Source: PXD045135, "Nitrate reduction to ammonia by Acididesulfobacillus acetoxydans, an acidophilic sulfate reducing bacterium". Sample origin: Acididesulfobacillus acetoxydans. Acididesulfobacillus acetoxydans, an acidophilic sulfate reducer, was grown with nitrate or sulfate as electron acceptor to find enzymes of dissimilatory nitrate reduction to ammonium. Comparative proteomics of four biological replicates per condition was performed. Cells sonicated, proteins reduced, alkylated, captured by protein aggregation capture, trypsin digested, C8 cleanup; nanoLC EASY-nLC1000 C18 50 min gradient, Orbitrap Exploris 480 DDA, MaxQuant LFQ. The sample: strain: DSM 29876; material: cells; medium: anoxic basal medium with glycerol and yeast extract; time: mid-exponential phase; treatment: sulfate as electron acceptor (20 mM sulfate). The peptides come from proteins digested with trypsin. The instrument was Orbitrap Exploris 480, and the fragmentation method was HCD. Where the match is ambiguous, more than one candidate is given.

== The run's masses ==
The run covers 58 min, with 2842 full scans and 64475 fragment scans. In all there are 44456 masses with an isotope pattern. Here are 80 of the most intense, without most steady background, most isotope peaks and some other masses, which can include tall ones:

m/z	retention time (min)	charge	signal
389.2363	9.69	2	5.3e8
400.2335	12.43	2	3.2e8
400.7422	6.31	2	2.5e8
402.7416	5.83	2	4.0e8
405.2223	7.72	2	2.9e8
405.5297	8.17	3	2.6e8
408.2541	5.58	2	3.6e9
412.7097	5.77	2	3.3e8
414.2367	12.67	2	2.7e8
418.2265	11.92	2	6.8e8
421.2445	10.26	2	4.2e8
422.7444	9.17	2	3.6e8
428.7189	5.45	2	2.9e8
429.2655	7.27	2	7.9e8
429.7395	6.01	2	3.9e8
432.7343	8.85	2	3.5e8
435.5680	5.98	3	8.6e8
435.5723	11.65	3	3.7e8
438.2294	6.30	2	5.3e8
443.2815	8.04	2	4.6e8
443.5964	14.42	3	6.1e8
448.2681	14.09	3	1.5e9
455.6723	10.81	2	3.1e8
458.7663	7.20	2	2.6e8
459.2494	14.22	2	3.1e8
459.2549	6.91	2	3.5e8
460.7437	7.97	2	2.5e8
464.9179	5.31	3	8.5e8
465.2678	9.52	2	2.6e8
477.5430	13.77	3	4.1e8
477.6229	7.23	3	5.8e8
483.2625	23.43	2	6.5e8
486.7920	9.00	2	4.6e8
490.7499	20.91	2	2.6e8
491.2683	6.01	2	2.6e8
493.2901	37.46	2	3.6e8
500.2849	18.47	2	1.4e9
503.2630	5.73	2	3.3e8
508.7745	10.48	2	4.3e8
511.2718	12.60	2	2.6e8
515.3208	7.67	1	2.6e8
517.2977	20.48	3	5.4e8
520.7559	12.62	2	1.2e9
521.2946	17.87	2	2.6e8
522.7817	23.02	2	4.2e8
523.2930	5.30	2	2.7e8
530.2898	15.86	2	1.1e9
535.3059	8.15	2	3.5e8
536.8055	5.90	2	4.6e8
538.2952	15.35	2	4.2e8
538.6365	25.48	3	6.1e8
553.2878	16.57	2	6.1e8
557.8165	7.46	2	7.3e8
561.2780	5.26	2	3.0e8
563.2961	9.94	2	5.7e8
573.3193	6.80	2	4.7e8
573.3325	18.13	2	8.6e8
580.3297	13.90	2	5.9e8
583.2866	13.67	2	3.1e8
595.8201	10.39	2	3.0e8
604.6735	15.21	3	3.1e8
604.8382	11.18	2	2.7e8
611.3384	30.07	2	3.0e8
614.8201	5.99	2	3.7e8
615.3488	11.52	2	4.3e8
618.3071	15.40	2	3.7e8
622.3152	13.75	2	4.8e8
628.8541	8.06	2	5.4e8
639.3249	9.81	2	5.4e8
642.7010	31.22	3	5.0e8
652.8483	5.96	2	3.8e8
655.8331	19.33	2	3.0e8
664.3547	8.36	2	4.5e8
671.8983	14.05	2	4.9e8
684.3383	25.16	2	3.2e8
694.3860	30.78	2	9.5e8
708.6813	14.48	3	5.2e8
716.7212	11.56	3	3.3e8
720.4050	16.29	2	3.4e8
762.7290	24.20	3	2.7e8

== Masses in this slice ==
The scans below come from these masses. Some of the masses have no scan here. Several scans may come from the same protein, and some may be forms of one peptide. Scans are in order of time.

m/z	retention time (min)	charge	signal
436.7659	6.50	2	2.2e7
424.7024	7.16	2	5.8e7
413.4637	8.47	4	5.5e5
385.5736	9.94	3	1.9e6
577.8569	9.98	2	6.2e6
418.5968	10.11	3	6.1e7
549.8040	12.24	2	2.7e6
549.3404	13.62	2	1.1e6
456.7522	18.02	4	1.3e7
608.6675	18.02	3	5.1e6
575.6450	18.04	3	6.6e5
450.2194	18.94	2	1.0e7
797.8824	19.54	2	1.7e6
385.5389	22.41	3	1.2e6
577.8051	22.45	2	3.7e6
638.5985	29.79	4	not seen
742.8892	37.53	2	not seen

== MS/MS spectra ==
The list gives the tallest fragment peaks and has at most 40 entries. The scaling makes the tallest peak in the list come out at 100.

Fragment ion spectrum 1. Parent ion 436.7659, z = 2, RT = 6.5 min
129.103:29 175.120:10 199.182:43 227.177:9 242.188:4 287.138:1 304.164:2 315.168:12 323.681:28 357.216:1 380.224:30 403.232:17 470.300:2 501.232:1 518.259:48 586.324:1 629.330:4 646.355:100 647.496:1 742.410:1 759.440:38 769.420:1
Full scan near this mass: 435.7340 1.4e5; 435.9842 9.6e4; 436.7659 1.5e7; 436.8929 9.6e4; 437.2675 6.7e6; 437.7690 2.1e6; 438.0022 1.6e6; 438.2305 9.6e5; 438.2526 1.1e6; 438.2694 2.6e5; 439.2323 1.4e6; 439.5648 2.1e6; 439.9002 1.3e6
Best candidate: ILKDVER [99%]
Protein: Hypoxanthine phosphoribosyltransferase (DEACI_1625, A0A8S0WFE5)
Labelled peaks: y(1) = 175.120, a(2) = 199.182, b(2) = 227.177, internal LK = 242.188, y(2)-NH3 = 287.138, y(2) = 304.164, y(5)-NH3^2+ = 315.168, y(5)^2+ = 323.681, internal LKD = 357.216, y(6)^2+ = 380.224, y(3) = 403.232, b(4) = 470.300, y(4)-NH3 = 501.232, y(4) = 518.259, y(5)-NH3 = 629.330, y(5) = 646.355, y(6)-NH3 = 742.410, y(6) = 759.440

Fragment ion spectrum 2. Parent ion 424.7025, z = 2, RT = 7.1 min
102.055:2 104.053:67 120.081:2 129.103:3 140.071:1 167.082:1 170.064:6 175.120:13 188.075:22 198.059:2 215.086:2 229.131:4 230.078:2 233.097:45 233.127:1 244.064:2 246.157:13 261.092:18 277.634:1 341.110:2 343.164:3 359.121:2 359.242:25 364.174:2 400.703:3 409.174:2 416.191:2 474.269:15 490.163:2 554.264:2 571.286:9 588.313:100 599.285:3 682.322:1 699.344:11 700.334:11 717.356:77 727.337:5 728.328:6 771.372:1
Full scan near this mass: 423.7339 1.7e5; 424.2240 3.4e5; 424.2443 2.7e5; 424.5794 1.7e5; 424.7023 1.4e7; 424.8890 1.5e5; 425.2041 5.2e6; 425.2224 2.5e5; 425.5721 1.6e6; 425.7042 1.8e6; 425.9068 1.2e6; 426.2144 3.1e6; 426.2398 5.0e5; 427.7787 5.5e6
Best candidate: MENDIAR [99%]
Protein: Hypoxanthine phosphoribosyltransferase (DEACI_1625, A0A8S0WFE5)
Labelled peaks: E immonium = 102.055, M immonium = 104.053, y(1) = 175.120, y(2)-NH3 = 229.131, internal ND = 230.078, a(2) = 233.097, y(2) = 246.157, b(2) = 261.092, internal END-H2O = 341.110, internal NDI = 343.164, internal END = 359.121, y(3) = 359.242, precursor-NH3^2+ = 416.191, y(4) = 474.269, b(4) = 490.163, y(5)-NH3 = 571.286, y(5) = 588.313, y(6)-H2O = 699.344, y(6)-NH3 = 700.334, y(6) = 717.356

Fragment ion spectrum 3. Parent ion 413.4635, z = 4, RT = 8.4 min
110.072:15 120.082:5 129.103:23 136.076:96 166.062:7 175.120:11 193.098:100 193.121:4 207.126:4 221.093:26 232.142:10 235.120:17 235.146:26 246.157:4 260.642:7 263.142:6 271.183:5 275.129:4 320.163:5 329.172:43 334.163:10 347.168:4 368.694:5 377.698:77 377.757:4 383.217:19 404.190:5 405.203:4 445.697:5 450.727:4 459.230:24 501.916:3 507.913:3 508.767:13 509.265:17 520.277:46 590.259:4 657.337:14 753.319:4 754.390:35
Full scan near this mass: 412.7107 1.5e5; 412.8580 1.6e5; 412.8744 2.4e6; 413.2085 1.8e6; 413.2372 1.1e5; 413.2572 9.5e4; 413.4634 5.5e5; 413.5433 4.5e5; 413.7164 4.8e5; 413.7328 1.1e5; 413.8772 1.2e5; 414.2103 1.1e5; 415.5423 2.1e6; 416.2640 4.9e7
Best candidate: LKYVEKHYGEGDGR [99%]
Protein: Conserved protein (DEACI_2399, A0A8S0WYY6)
Labelled peaks: H immonium = 110.072, Y immonium = 136.076, y(1) = 175.120, y(2) = 232.142, y(3) = 347.168, y(4) = 404.190, y(8)^2+ = 445.697, y(6) = 590.259, y(7) = 753.319
Likely also present: GYVYPHHHAR, 3+, precursor 412.87. Ions: b(2) = 221.093, y(2) = 246.157, b(3) = 320.163, y(3) = 383.217, y(4) = 520.277, y(5) = 657.337, y(6) = 754.390

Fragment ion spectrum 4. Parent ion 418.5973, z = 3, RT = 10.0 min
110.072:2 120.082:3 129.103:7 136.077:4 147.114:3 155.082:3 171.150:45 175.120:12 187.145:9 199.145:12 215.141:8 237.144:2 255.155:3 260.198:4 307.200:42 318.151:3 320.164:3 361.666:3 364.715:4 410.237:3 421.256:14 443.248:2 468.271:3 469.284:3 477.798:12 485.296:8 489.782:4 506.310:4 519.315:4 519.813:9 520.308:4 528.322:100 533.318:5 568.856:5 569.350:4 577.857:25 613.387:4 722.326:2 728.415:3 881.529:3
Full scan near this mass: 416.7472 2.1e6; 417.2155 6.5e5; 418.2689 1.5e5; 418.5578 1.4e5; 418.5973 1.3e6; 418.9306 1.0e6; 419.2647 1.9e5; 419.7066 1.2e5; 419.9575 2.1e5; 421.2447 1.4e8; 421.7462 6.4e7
Best candidate: VVTLLDKPGRR [99%]
Protein: Hypoxanthine phosphoribosyltransferase (DEACI_1625, A0A8S0WFE5)
Labelled peaks: internal PG = 155.082, a(2) = 171.150, y(1) = 175.120, internal TL-CO = 187.145, b(2) = 199.145, internal TL = 215.141, y(5)^2+ = 307.200, y(6)^2+ = 364.715, y(7)^2+ = 421.256, y(4)-NH3 = 468.271, y(8)-NH3^2+ = 469.284, y(8)^2+ = 477.798, y(4) = 485.296, y(9)-H2O^2+ = 519.315, y(9)-NH3^2+ = 519.813, y(9)^2+ = 528.322, y(10)-H2O^2+ = 568.856, y(10)^2+ = 577.857, y(5) = 613.387, y(6) = 728.415

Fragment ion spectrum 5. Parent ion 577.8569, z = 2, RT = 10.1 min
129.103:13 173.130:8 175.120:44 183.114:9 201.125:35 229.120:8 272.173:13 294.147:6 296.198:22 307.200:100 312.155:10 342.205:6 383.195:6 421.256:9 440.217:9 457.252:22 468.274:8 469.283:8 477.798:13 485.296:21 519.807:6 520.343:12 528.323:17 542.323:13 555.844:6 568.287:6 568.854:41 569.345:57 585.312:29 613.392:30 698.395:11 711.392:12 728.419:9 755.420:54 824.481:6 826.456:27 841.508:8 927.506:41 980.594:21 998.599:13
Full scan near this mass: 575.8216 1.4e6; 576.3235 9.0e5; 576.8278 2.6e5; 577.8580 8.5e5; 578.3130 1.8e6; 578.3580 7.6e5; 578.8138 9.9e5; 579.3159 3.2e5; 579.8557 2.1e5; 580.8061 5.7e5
Compared with scan 4, this peptide measures about 99.07 Da lighter. The peaks in common include that scan's y(1), y(4), y(5), y(5)^2+, y(6), y(7)^2+, y(8)^2+ and y(9)^2+.
Best candidate: VTLLDKPGRR [99%]
Protein: Hypoxanthine phosphoribosyltransferase (DEACI_1625, A0A8S0WFE5)
Labelled peaks: a(2) = 173.130, y(1) = 175.120, b(2)-H2O = 183.114, b(2) = 201.125, internal LD = 229.120, b(3)-H2O = 296.198, y(5)^2+ = 307.200, internal LLD = 342.205, y(7)^2+ = 421.256, y(4)-NH3 = 468.274, y(8)-NH3^2+ = 469.283, y(8)^2+ = 477.798, y(4) = 485.296, y(9)-NH3^2+ = 519.807, y(9)^2+ = 528.323, b(5) = 542.323, precursor-H2O^2+ = 568.854, precursor-NH3^2+ = 569.345, y(5) = 613.392, y(6)-NH3 = 711.392, y(6) = 728.419, y(7) = 841.508, b(9) = 980.594

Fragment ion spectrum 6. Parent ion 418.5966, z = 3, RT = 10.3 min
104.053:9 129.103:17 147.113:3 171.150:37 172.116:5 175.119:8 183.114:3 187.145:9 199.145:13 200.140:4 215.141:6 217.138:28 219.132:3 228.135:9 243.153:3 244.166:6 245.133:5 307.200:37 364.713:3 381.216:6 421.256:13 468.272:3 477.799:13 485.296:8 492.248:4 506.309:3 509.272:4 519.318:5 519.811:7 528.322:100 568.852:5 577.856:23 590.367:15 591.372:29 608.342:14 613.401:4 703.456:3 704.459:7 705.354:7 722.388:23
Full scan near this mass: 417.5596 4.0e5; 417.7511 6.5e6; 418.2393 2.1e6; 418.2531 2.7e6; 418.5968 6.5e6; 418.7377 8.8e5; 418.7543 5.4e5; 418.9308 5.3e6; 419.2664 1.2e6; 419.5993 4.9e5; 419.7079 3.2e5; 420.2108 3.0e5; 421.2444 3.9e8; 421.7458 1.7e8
The same precursor as scan 4 and at about the same time. The peaks in common include that scan's y(1), y(4), y(5)^2+, y(6)^2+, y(7)^2+, y(8)^2+, y(9)^2+ and y(10)^2+.
Best candidate: VVTLLDKPGRR [99%]
Protein: Hypoxanthine phosphoribosyltransferase (DEACI_1625, A0A8S0WFE5)
Labelled peaks: a(2) = 171.150, y(1) = 175.119, internal TL-CO = 187.145, b(2) = 199.145, internal TL = 215.141, y(4)^2+ = 243.153, y(5)^2+ = 307.200, y(6)^2+ = 364.713, y(7)^2+ = 421.256, y(4)-NH3 = 468.272, y(8)^2+ = 477.799, y(4) = 485.296, y(9)-H2O^2+ = 519.318, y(9)-NH3^2+ = 519.811, y(9)^2+ = 528.322, y(10)-H2O^2+ = 568.852, y(10)^2+ = 577.856

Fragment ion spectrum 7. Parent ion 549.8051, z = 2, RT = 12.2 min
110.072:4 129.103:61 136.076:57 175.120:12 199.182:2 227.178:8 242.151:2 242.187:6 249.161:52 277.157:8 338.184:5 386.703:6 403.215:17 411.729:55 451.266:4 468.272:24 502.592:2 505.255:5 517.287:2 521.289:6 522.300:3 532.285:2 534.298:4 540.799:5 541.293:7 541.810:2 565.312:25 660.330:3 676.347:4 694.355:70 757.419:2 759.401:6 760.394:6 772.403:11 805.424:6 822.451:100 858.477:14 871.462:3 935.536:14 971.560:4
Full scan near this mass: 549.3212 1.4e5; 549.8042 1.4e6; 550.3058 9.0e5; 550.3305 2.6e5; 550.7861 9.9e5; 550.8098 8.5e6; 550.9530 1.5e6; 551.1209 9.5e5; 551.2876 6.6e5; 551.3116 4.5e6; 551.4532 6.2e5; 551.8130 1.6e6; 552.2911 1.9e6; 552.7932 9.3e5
Best candidate: YLKENLYR [99%]
Protein: Hypoxanthine phosphoribosyltransferase (DEACI_1625, A0A8S0WFE5)
Labelled peaks: Y immonium = 136.076, y(1) = 175.120, internal LK = 242.187, a(2) = 249.161, b(2) = 277.157, y(2) = 338.184, y(6)-NH3^2+ = 403.215, y(6)^2+ = 411.729, y(3) = 451.266, y(7)^2+ = 468.272, b(4) = 534.298, precursor-H2O^2+ = 540.799, precursor-NH3^2+ = 541.293, y(4) = 565.312, y(5)-H2O = 676.347, y(5) = 694.355, y(6)-NH3 = 805.424, y(6) = 822.451, y(7) = 935.536

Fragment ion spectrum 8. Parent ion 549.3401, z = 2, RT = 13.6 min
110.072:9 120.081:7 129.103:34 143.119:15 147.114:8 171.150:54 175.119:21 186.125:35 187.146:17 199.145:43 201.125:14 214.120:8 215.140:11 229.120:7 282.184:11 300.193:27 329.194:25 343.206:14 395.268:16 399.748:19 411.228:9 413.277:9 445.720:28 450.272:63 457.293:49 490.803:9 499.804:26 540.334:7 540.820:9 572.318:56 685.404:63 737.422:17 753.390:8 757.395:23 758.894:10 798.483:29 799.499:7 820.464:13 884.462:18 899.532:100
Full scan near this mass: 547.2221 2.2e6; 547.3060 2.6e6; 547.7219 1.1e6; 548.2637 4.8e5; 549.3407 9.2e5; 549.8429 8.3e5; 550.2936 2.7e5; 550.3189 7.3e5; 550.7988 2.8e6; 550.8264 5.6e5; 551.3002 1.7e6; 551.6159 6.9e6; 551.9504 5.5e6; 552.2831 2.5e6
Relative to scan 6, the neutral mass is about 156.10 Da lighter. Recurring here: scan 6's b(2) and y(1). Moved by the same mass, divided by the ion's charge: scan 6's y(4) to 329.194 (y(3) here), y(7)^2+ to 343.206 (y(6)^2+ here), y(8)^2+ to 399.748 (y(7)^2+ here), y(9)^2+ to 450.272 (y(8)^2+ here), y(10)^2+ to 499.804 (y(9)^2+ here).
Best candidate: VVTLLDKPGR [99%]
Protein: Hypoxanthine phosphoribosyltransferase (DEACI_1625, A0A8S0WFE5)
Labelled peaks: a(2) = 171.150, y(1) = 175.119, internal TL-CO = 187.146, b(2) = 199.145, internal VT = 201.125, internal TL = 215.140, internal LD = 229.120, b(3)-H2O = 282.184, b(3) = 300.193, y(3) = 329.194, y(6)^2+ = 343.206, b(4)-H2O = 395.268, y(7)^2+ = 399.748, b(4) = 413.277, y(8)^2+ = 450.272, y(4) = 457.293, y(9)-H2O^2+ = 490.803, y(9)^2+ = 499.804, precursor-H2O^2+ = 540.334, precursor-NH3^2+ = 540.820, y(5) = 572.318, y(6) = 685.404, y(7) = 798.483, y(8) = 899.532

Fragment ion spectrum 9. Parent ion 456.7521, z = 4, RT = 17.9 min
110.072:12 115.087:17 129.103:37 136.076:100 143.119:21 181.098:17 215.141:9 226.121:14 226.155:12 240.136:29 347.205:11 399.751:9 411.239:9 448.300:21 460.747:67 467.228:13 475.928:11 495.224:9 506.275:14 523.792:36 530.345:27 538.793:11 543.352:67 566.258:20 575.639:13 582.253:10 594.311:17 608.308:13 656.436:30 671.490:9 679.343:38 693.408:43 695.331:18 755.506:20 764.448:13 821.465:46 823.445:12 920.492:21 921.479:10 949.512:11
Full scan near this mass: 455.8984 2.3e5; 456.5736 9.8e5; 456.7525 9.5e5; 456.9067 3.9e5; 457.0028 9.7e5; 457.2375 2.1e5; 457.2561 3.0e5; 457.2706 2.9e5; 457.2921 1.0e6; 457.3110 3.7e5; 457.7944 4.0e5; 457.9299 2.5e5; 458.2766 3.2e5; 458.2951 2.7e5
Best candidate: VADLHEIPQGAYNIRK [99%]
Protein: Conserved protein (DEACI_2399, A0A8S0WYY6)
Labelled peaks: H immonium = 110.072, y(1)-H2O = 129.103, Y immonium = 136.076, a(2) = 143.119, y(5)^2+ = 347.205, y(7)^2+ = 411.239, y(12)^3+ = 475.928, internal DLHE = 495.224, y(9)^2+ = 523.792, y(4) = 530.345, y(15)^3+ = 575.639, y(5) = 693.408, y(6) = 764.448, y(7) = 821.465, y(8) = 949.512

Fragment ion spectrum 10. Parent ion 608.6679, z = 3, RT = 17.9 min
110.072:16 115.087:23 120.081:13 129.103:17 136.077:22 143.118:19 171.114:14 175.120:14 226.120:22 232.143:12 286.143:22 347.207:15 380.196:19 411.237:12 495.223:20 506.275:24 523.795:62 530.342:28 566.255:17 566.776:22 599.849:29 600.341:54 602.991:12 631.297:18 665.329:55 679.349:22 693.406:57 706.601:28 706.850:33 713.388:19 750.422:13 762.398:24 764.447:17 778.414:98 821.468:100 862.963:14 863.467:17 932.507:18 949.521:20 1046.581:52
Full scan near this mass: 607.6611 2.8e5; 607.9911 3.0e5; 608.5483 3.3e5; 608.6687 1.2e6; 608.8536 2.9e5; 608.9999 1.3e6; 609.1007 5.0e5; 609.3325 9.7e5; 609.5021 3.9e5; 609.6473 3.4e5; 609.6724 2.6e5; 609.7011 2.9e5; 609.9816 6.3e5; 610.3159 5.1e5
The same neutral mass as scan 9, at another charge and at about the same time. Shared peaks include that scan's y(4), y(5), y(5)^2+, y(6), y(7), y(7)^2+, y(8) and y(9)^2+.
Best candidate: VADLHEIPQGAYNIRK [99%]
Protein: Conserved protein (DEACI_2399, A0A8S0WYY6)
Labelled peaks: H immonium = 110.072, y(1)-H2O = 129.103, Y immonium = 136.077, a(2) = 143.118, b(2) = 171.114, internal PQ = 226.120, b(3) = 286.143, y(5)^2+ = 347.207, internal LHE = 380.196, y(7)^2+ = 411.237, internal DLHE = 495.223, y(9)^2+ = 523.795, y(4) = 530.342, precursor-NH3^3+ = 602.991, b(6) = 665.329, y(5) = 693.406, y(12)^2+ = 713.388, a(7) = 750.422, y(6) = 764.447, b(7) = 778.414, y(7) = 821.468, y(15)^2+ = 862.963, y(15)^2+ isotope = 863.467, y(8)-NH3 = 932.507, y(8) = 949.521, y(9) = 1046.581

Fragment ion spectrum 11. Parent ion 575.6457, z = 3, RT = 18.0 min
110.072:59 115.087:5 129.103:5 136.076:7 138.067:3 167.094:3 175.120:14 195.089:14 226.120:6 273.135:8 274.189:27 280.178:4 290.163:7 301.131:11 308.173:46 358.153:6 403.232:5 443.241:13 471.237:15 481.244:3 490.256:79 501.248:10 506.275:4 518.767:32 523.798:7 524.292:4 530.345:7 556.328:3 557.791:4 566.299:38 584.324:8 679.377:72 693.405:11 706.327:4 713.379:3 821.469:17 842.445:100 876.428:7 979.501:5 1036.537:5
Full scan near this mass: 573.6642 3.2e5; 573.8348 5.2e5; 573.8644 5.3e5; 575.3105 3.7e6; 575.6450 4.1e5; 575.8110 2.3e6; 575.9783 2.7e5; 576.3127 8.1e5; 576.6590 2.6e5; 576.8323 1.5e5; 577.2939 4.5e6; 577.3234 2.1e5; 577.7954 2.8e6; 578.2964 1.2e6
Against scan 9, the neutral mass is about 99.06 Da lighter. The two peak together, so the shorter may have broken off the longer in the ion source. Shared peaks include scan 9's y(4), y(5), y(7) and y(9)^2+.
Best candidate: ADLHEIPQGAYNIRK [80%]
Protein: Conserved protein (DEACI_2399, A0A8S0WYY6), if the peptide is right
Labelled peaks: H immonium = 110.072, y(1)-H2O = 129.103, Y immonium = 136.076, b(9)^2+ = 481.244, y(9)^2+ = 523.798, y(4) = 530.345, y(5) = 693.405, y(12)^2+ = 713.379, y(7) = 821.469

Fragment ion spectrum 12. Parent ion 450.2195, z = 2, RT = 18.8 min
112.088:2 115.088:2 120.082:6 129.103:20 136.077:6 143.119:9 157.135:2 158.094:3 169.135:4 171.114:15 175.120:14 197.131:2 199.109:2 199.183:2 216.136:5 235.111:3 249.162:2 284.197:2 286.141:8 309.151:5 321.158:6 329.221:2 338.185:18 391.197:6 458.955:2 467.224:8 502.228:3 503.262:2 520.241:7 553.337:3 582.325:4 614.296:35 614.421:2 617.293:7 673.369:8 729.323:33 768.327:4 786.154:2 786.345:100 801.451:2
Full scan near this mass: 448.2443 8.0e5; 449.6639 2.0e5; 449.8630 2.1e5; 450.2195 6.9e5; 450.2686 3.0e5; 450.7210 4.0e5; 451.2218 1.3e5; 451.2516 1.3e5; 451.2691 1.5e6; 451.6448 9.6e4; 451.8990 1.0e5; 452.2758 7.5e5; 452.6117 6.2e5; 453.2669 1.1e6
Best candidate: LGDFEYR [99%]
Protein: Beta-lactamase domain-containing protein (DEACI_1881, A0A8S0W320)
Labelled peaks: R-NH3 immonium = 112.088, F immonium = 120.082, Y immonium = 136.077, a(2) = 143.119, y(1)-NH3 = 158.094, b(2) = 171.114, y(1) = 175.120, b(3) = 286.141, y(2)-NH3 = 321.158, y(2) = 338.185, y(3) = 467.224, y(4) = 614.296, y(5) = 729.323, y(6)-H2O = 768.327, y(6) = 786.345

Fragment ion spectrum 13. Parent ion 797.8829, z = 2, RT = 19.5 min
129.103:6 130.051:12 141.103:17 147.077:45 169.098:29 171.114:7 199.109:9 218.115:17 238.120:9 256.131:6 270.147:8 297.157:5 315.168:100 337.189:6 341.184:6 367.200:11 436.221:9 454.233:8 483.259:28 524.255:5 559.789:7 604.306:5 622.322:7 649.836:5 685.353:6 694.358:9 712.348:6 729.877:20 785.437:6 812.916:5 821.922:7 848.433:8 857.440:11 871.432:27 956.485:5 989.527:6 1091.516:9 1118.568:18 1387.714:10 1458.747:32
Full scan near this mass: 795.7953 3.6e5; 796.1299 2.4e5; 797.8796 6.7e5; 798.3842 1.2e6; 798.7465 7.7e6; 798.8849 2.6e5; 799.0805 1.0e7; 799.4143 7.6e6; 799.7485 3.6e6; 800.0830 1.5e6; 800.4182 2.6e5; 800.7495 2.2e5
Best candidate: TAPAYGYPGGGADLER [90%]
Protein: asparaginase (DEACI_1809, A0A8S0XBE9)
Labelled peaks: b(3) = 270.147, b(4) = 341.184, y(9)^2+ = 436.221, y(9) = 871.432, y(11) = 1091.516
Likely also present: ATIKYAHGFEPTAAPSAPTPAPAQ, 3+, precursor 798.75. Ions: y(1) = 147.077, y(2) = 218.115, y(3) = 315.168, y(5) = 483.259, b(7) = 785.437, b(9) = 989.527, b(10) = 1118.568, b(13) = 1387.714, b(14) = 1458.747

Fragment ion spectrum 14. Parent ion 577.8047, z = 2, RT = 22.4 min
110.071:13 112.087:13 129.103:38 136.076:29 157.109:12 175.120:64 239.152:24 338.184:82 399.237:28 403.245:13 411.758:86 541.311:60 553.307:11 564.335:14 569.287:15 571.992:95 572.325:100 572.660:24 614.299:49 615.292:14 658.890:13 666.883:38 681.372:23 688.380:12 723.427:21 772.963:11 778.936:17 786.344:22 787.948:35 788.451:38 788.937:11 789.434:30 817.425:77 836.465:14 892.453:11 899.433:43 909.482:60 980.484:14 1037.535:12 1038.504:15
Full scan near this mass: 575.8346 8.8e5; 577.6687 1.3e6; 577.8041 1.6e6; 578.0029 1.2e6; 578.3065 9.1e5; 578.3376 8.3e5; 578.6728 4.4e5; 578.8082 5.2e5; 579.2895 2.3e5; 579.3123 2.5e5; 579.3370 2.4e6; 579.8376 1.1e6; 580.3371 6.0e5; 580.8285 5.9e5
Relative to scan 12, this peptide measures about 255.17 Da heavier. Recurring here: that scan's y(1), y(2), y(4) and y(6). Moved by the same mass: that scan's b(3) to 541.311 (b(5) here).
Best candidate: VRLGDFEYR [99%]
Protein: Beta-lactamase domain-containing protein (DEACI_1881, A0A8S0W320)
Labelled peaks: R-NH3 immonium = 112.087, Y immonium = 136.076, y(1)-H2O = 157.109, y(1) = 175.120, b(2)-NH3 = 239.152, y(2) = 338.184, b(5) = 541.311, precursor-NH3^2+ = 569.287, y(4) = 614.299, b(6) = 688.380, y(6) = 786.344, a(7) = 789.434, b(7) = 817.425, y(7) = 899.433, b(8) = 980.484, y(8)-H2O = 1037.535, y(8)-NH3 = 1038.504

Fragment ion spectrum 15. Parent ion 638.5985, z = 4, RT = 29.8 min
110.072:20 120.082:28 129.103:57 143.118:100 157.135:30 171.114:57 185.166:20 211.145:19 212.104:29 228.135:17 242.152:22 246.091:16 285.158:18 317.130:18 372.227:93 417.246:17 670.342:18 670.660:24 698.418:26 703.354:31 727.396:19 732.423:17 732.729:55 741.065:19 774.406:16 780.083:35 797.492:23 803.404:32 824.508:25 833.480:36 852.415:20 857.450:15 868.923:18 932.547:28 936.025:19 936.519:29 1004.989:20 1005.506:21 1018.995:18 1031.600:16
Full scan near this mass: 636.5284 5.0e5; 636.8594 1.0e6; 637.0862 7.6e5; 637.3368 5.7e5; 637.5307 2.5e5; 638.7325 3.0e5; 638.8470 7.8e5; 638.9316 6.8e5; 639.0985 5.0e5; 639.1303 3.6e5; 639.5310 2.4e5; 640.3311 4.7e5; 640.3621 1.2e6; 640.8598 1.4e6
Best candidate: AGLNPNNPPKTWSELVTDGKALTK [90%]
Protein: Bacterial extracellular solute-binding protein (DEACI_0178, A0A8S0WDU3)
Labelled peaks: y(1)-H2O = 129.103, b(3) = 242.152, y(8)^2+ = 417.246, y(7) = 732.423, y(20)^3+ = 732.729, y(8) = 833.480, y(9) = 932.547, y(17)^2+ = 936.025, y(17)^2+ isotope = 936.519

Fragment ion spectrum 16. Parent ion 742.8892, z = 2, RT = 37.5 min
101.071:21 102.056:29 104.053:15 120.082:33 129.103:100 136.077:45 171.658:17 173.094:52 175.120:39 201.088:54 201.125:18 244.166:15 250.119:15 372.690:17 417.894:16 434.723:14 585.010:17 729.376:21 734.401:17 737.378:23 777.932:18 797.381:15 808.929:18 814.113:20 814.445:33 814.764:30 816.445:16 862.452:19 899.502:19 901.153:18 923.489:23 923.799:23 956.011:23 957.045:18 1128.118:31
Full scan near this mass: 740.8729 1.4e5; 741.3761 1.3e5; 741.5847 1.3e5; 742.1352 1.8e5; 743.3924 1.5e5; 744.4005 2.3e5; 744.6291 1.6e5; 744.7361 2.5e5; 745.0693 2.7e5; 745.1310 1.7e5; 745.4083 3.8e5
Best candidate: none found

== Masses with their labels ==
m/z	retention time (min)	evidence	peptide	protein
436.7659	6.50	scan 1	ILKDVER	Hypoxanthine phosphoribosyltransferase (A0A8S0WFE5)
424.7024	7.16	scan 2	MENDIAR	Hypoxanthine phosphoribosyltransferase (A0A8S0WFE5)
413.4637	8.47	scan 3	LKYVEKHYGEGDGR	Conserved protein (A0A8S0WYY6)
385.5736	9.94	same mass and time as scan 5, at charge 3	VTLLDKPGRR	Hypoxanthine phosphoribosyltransferase (A0A8S0WFE5)
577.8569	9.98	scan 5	VTLLDKPGRR	Hypoxanthine phosphoribosyltransferase (A0A8S0WFE5)
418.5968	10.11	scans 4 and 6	VVTLLDKPGRR	Hypoxanthine phosphoribosyltransferase (A0A8S0WFE5)
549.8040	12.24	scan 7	YLKENLYR	Hypoxanthine phosphoribosyltransferase (A0A8S0WFE5)
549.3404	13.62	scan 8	VVTLLDKPGR	Hypoxanthine phosphoribosyltransferase (A0A8S0WFE5)
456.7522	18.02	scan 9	VADLHEIPQGAYNIRK	Conserved protein (A0A8S0WYY6)
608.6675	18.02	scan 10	VADLHEIPQGAYNIRK	Conserved protein (A0A8S0WYY6)
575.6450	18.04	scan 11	ADLHEIPQGAYNIRK (uncertain)	Conserved protein (A0A8S0WYY6), if the peptide is right
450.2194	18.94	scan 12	LGDFEYR	Beta-lactamase domain-containing protein (A0A8S0W320)
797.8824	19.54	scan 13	TAPAYGYPGGGADLER	asparaginase (A0A8S0XBE9)
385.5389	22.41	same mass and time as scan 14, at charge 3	VRLGDFEYR	Beta-lactamase domain-containing protein (A0A8S0W320)
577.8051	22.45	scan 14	VRLGDFEYR	Beta-lactamase domain-containing protein (A0A8S0W320)
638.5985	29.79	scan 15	AGLNPNNPPKTWSELVTDGKALTK	Bacterial extracellular solute-binding protein (A0A8S0WDU3)
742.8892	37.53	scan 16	no label	-

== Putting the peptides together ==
- Scans 1, 2, 4, 5, 6, 7 and 8: 6 peptides of Hypoxanthine phosphoribosyltransferase (DEACI_1625, A0A8S0WFE5). These scans cover residues 1-7, 81-87, 109-116 and 124-134 of its 179 residues.
- Scans 3, 9 and 10: 2 peptides of Conserved protein (DEACI_2399, A0A8S0WYY6). These scans cover residues 13-28 and 124-137 of its 306 residues. Scan 11 may belong here too.
- Scans 12 and 14: 2 peptides of Beta-lactamase domain-containing protein (DEACI_1881, A0A8S0W320). These scans cover residues 159-167 of its 323 residues.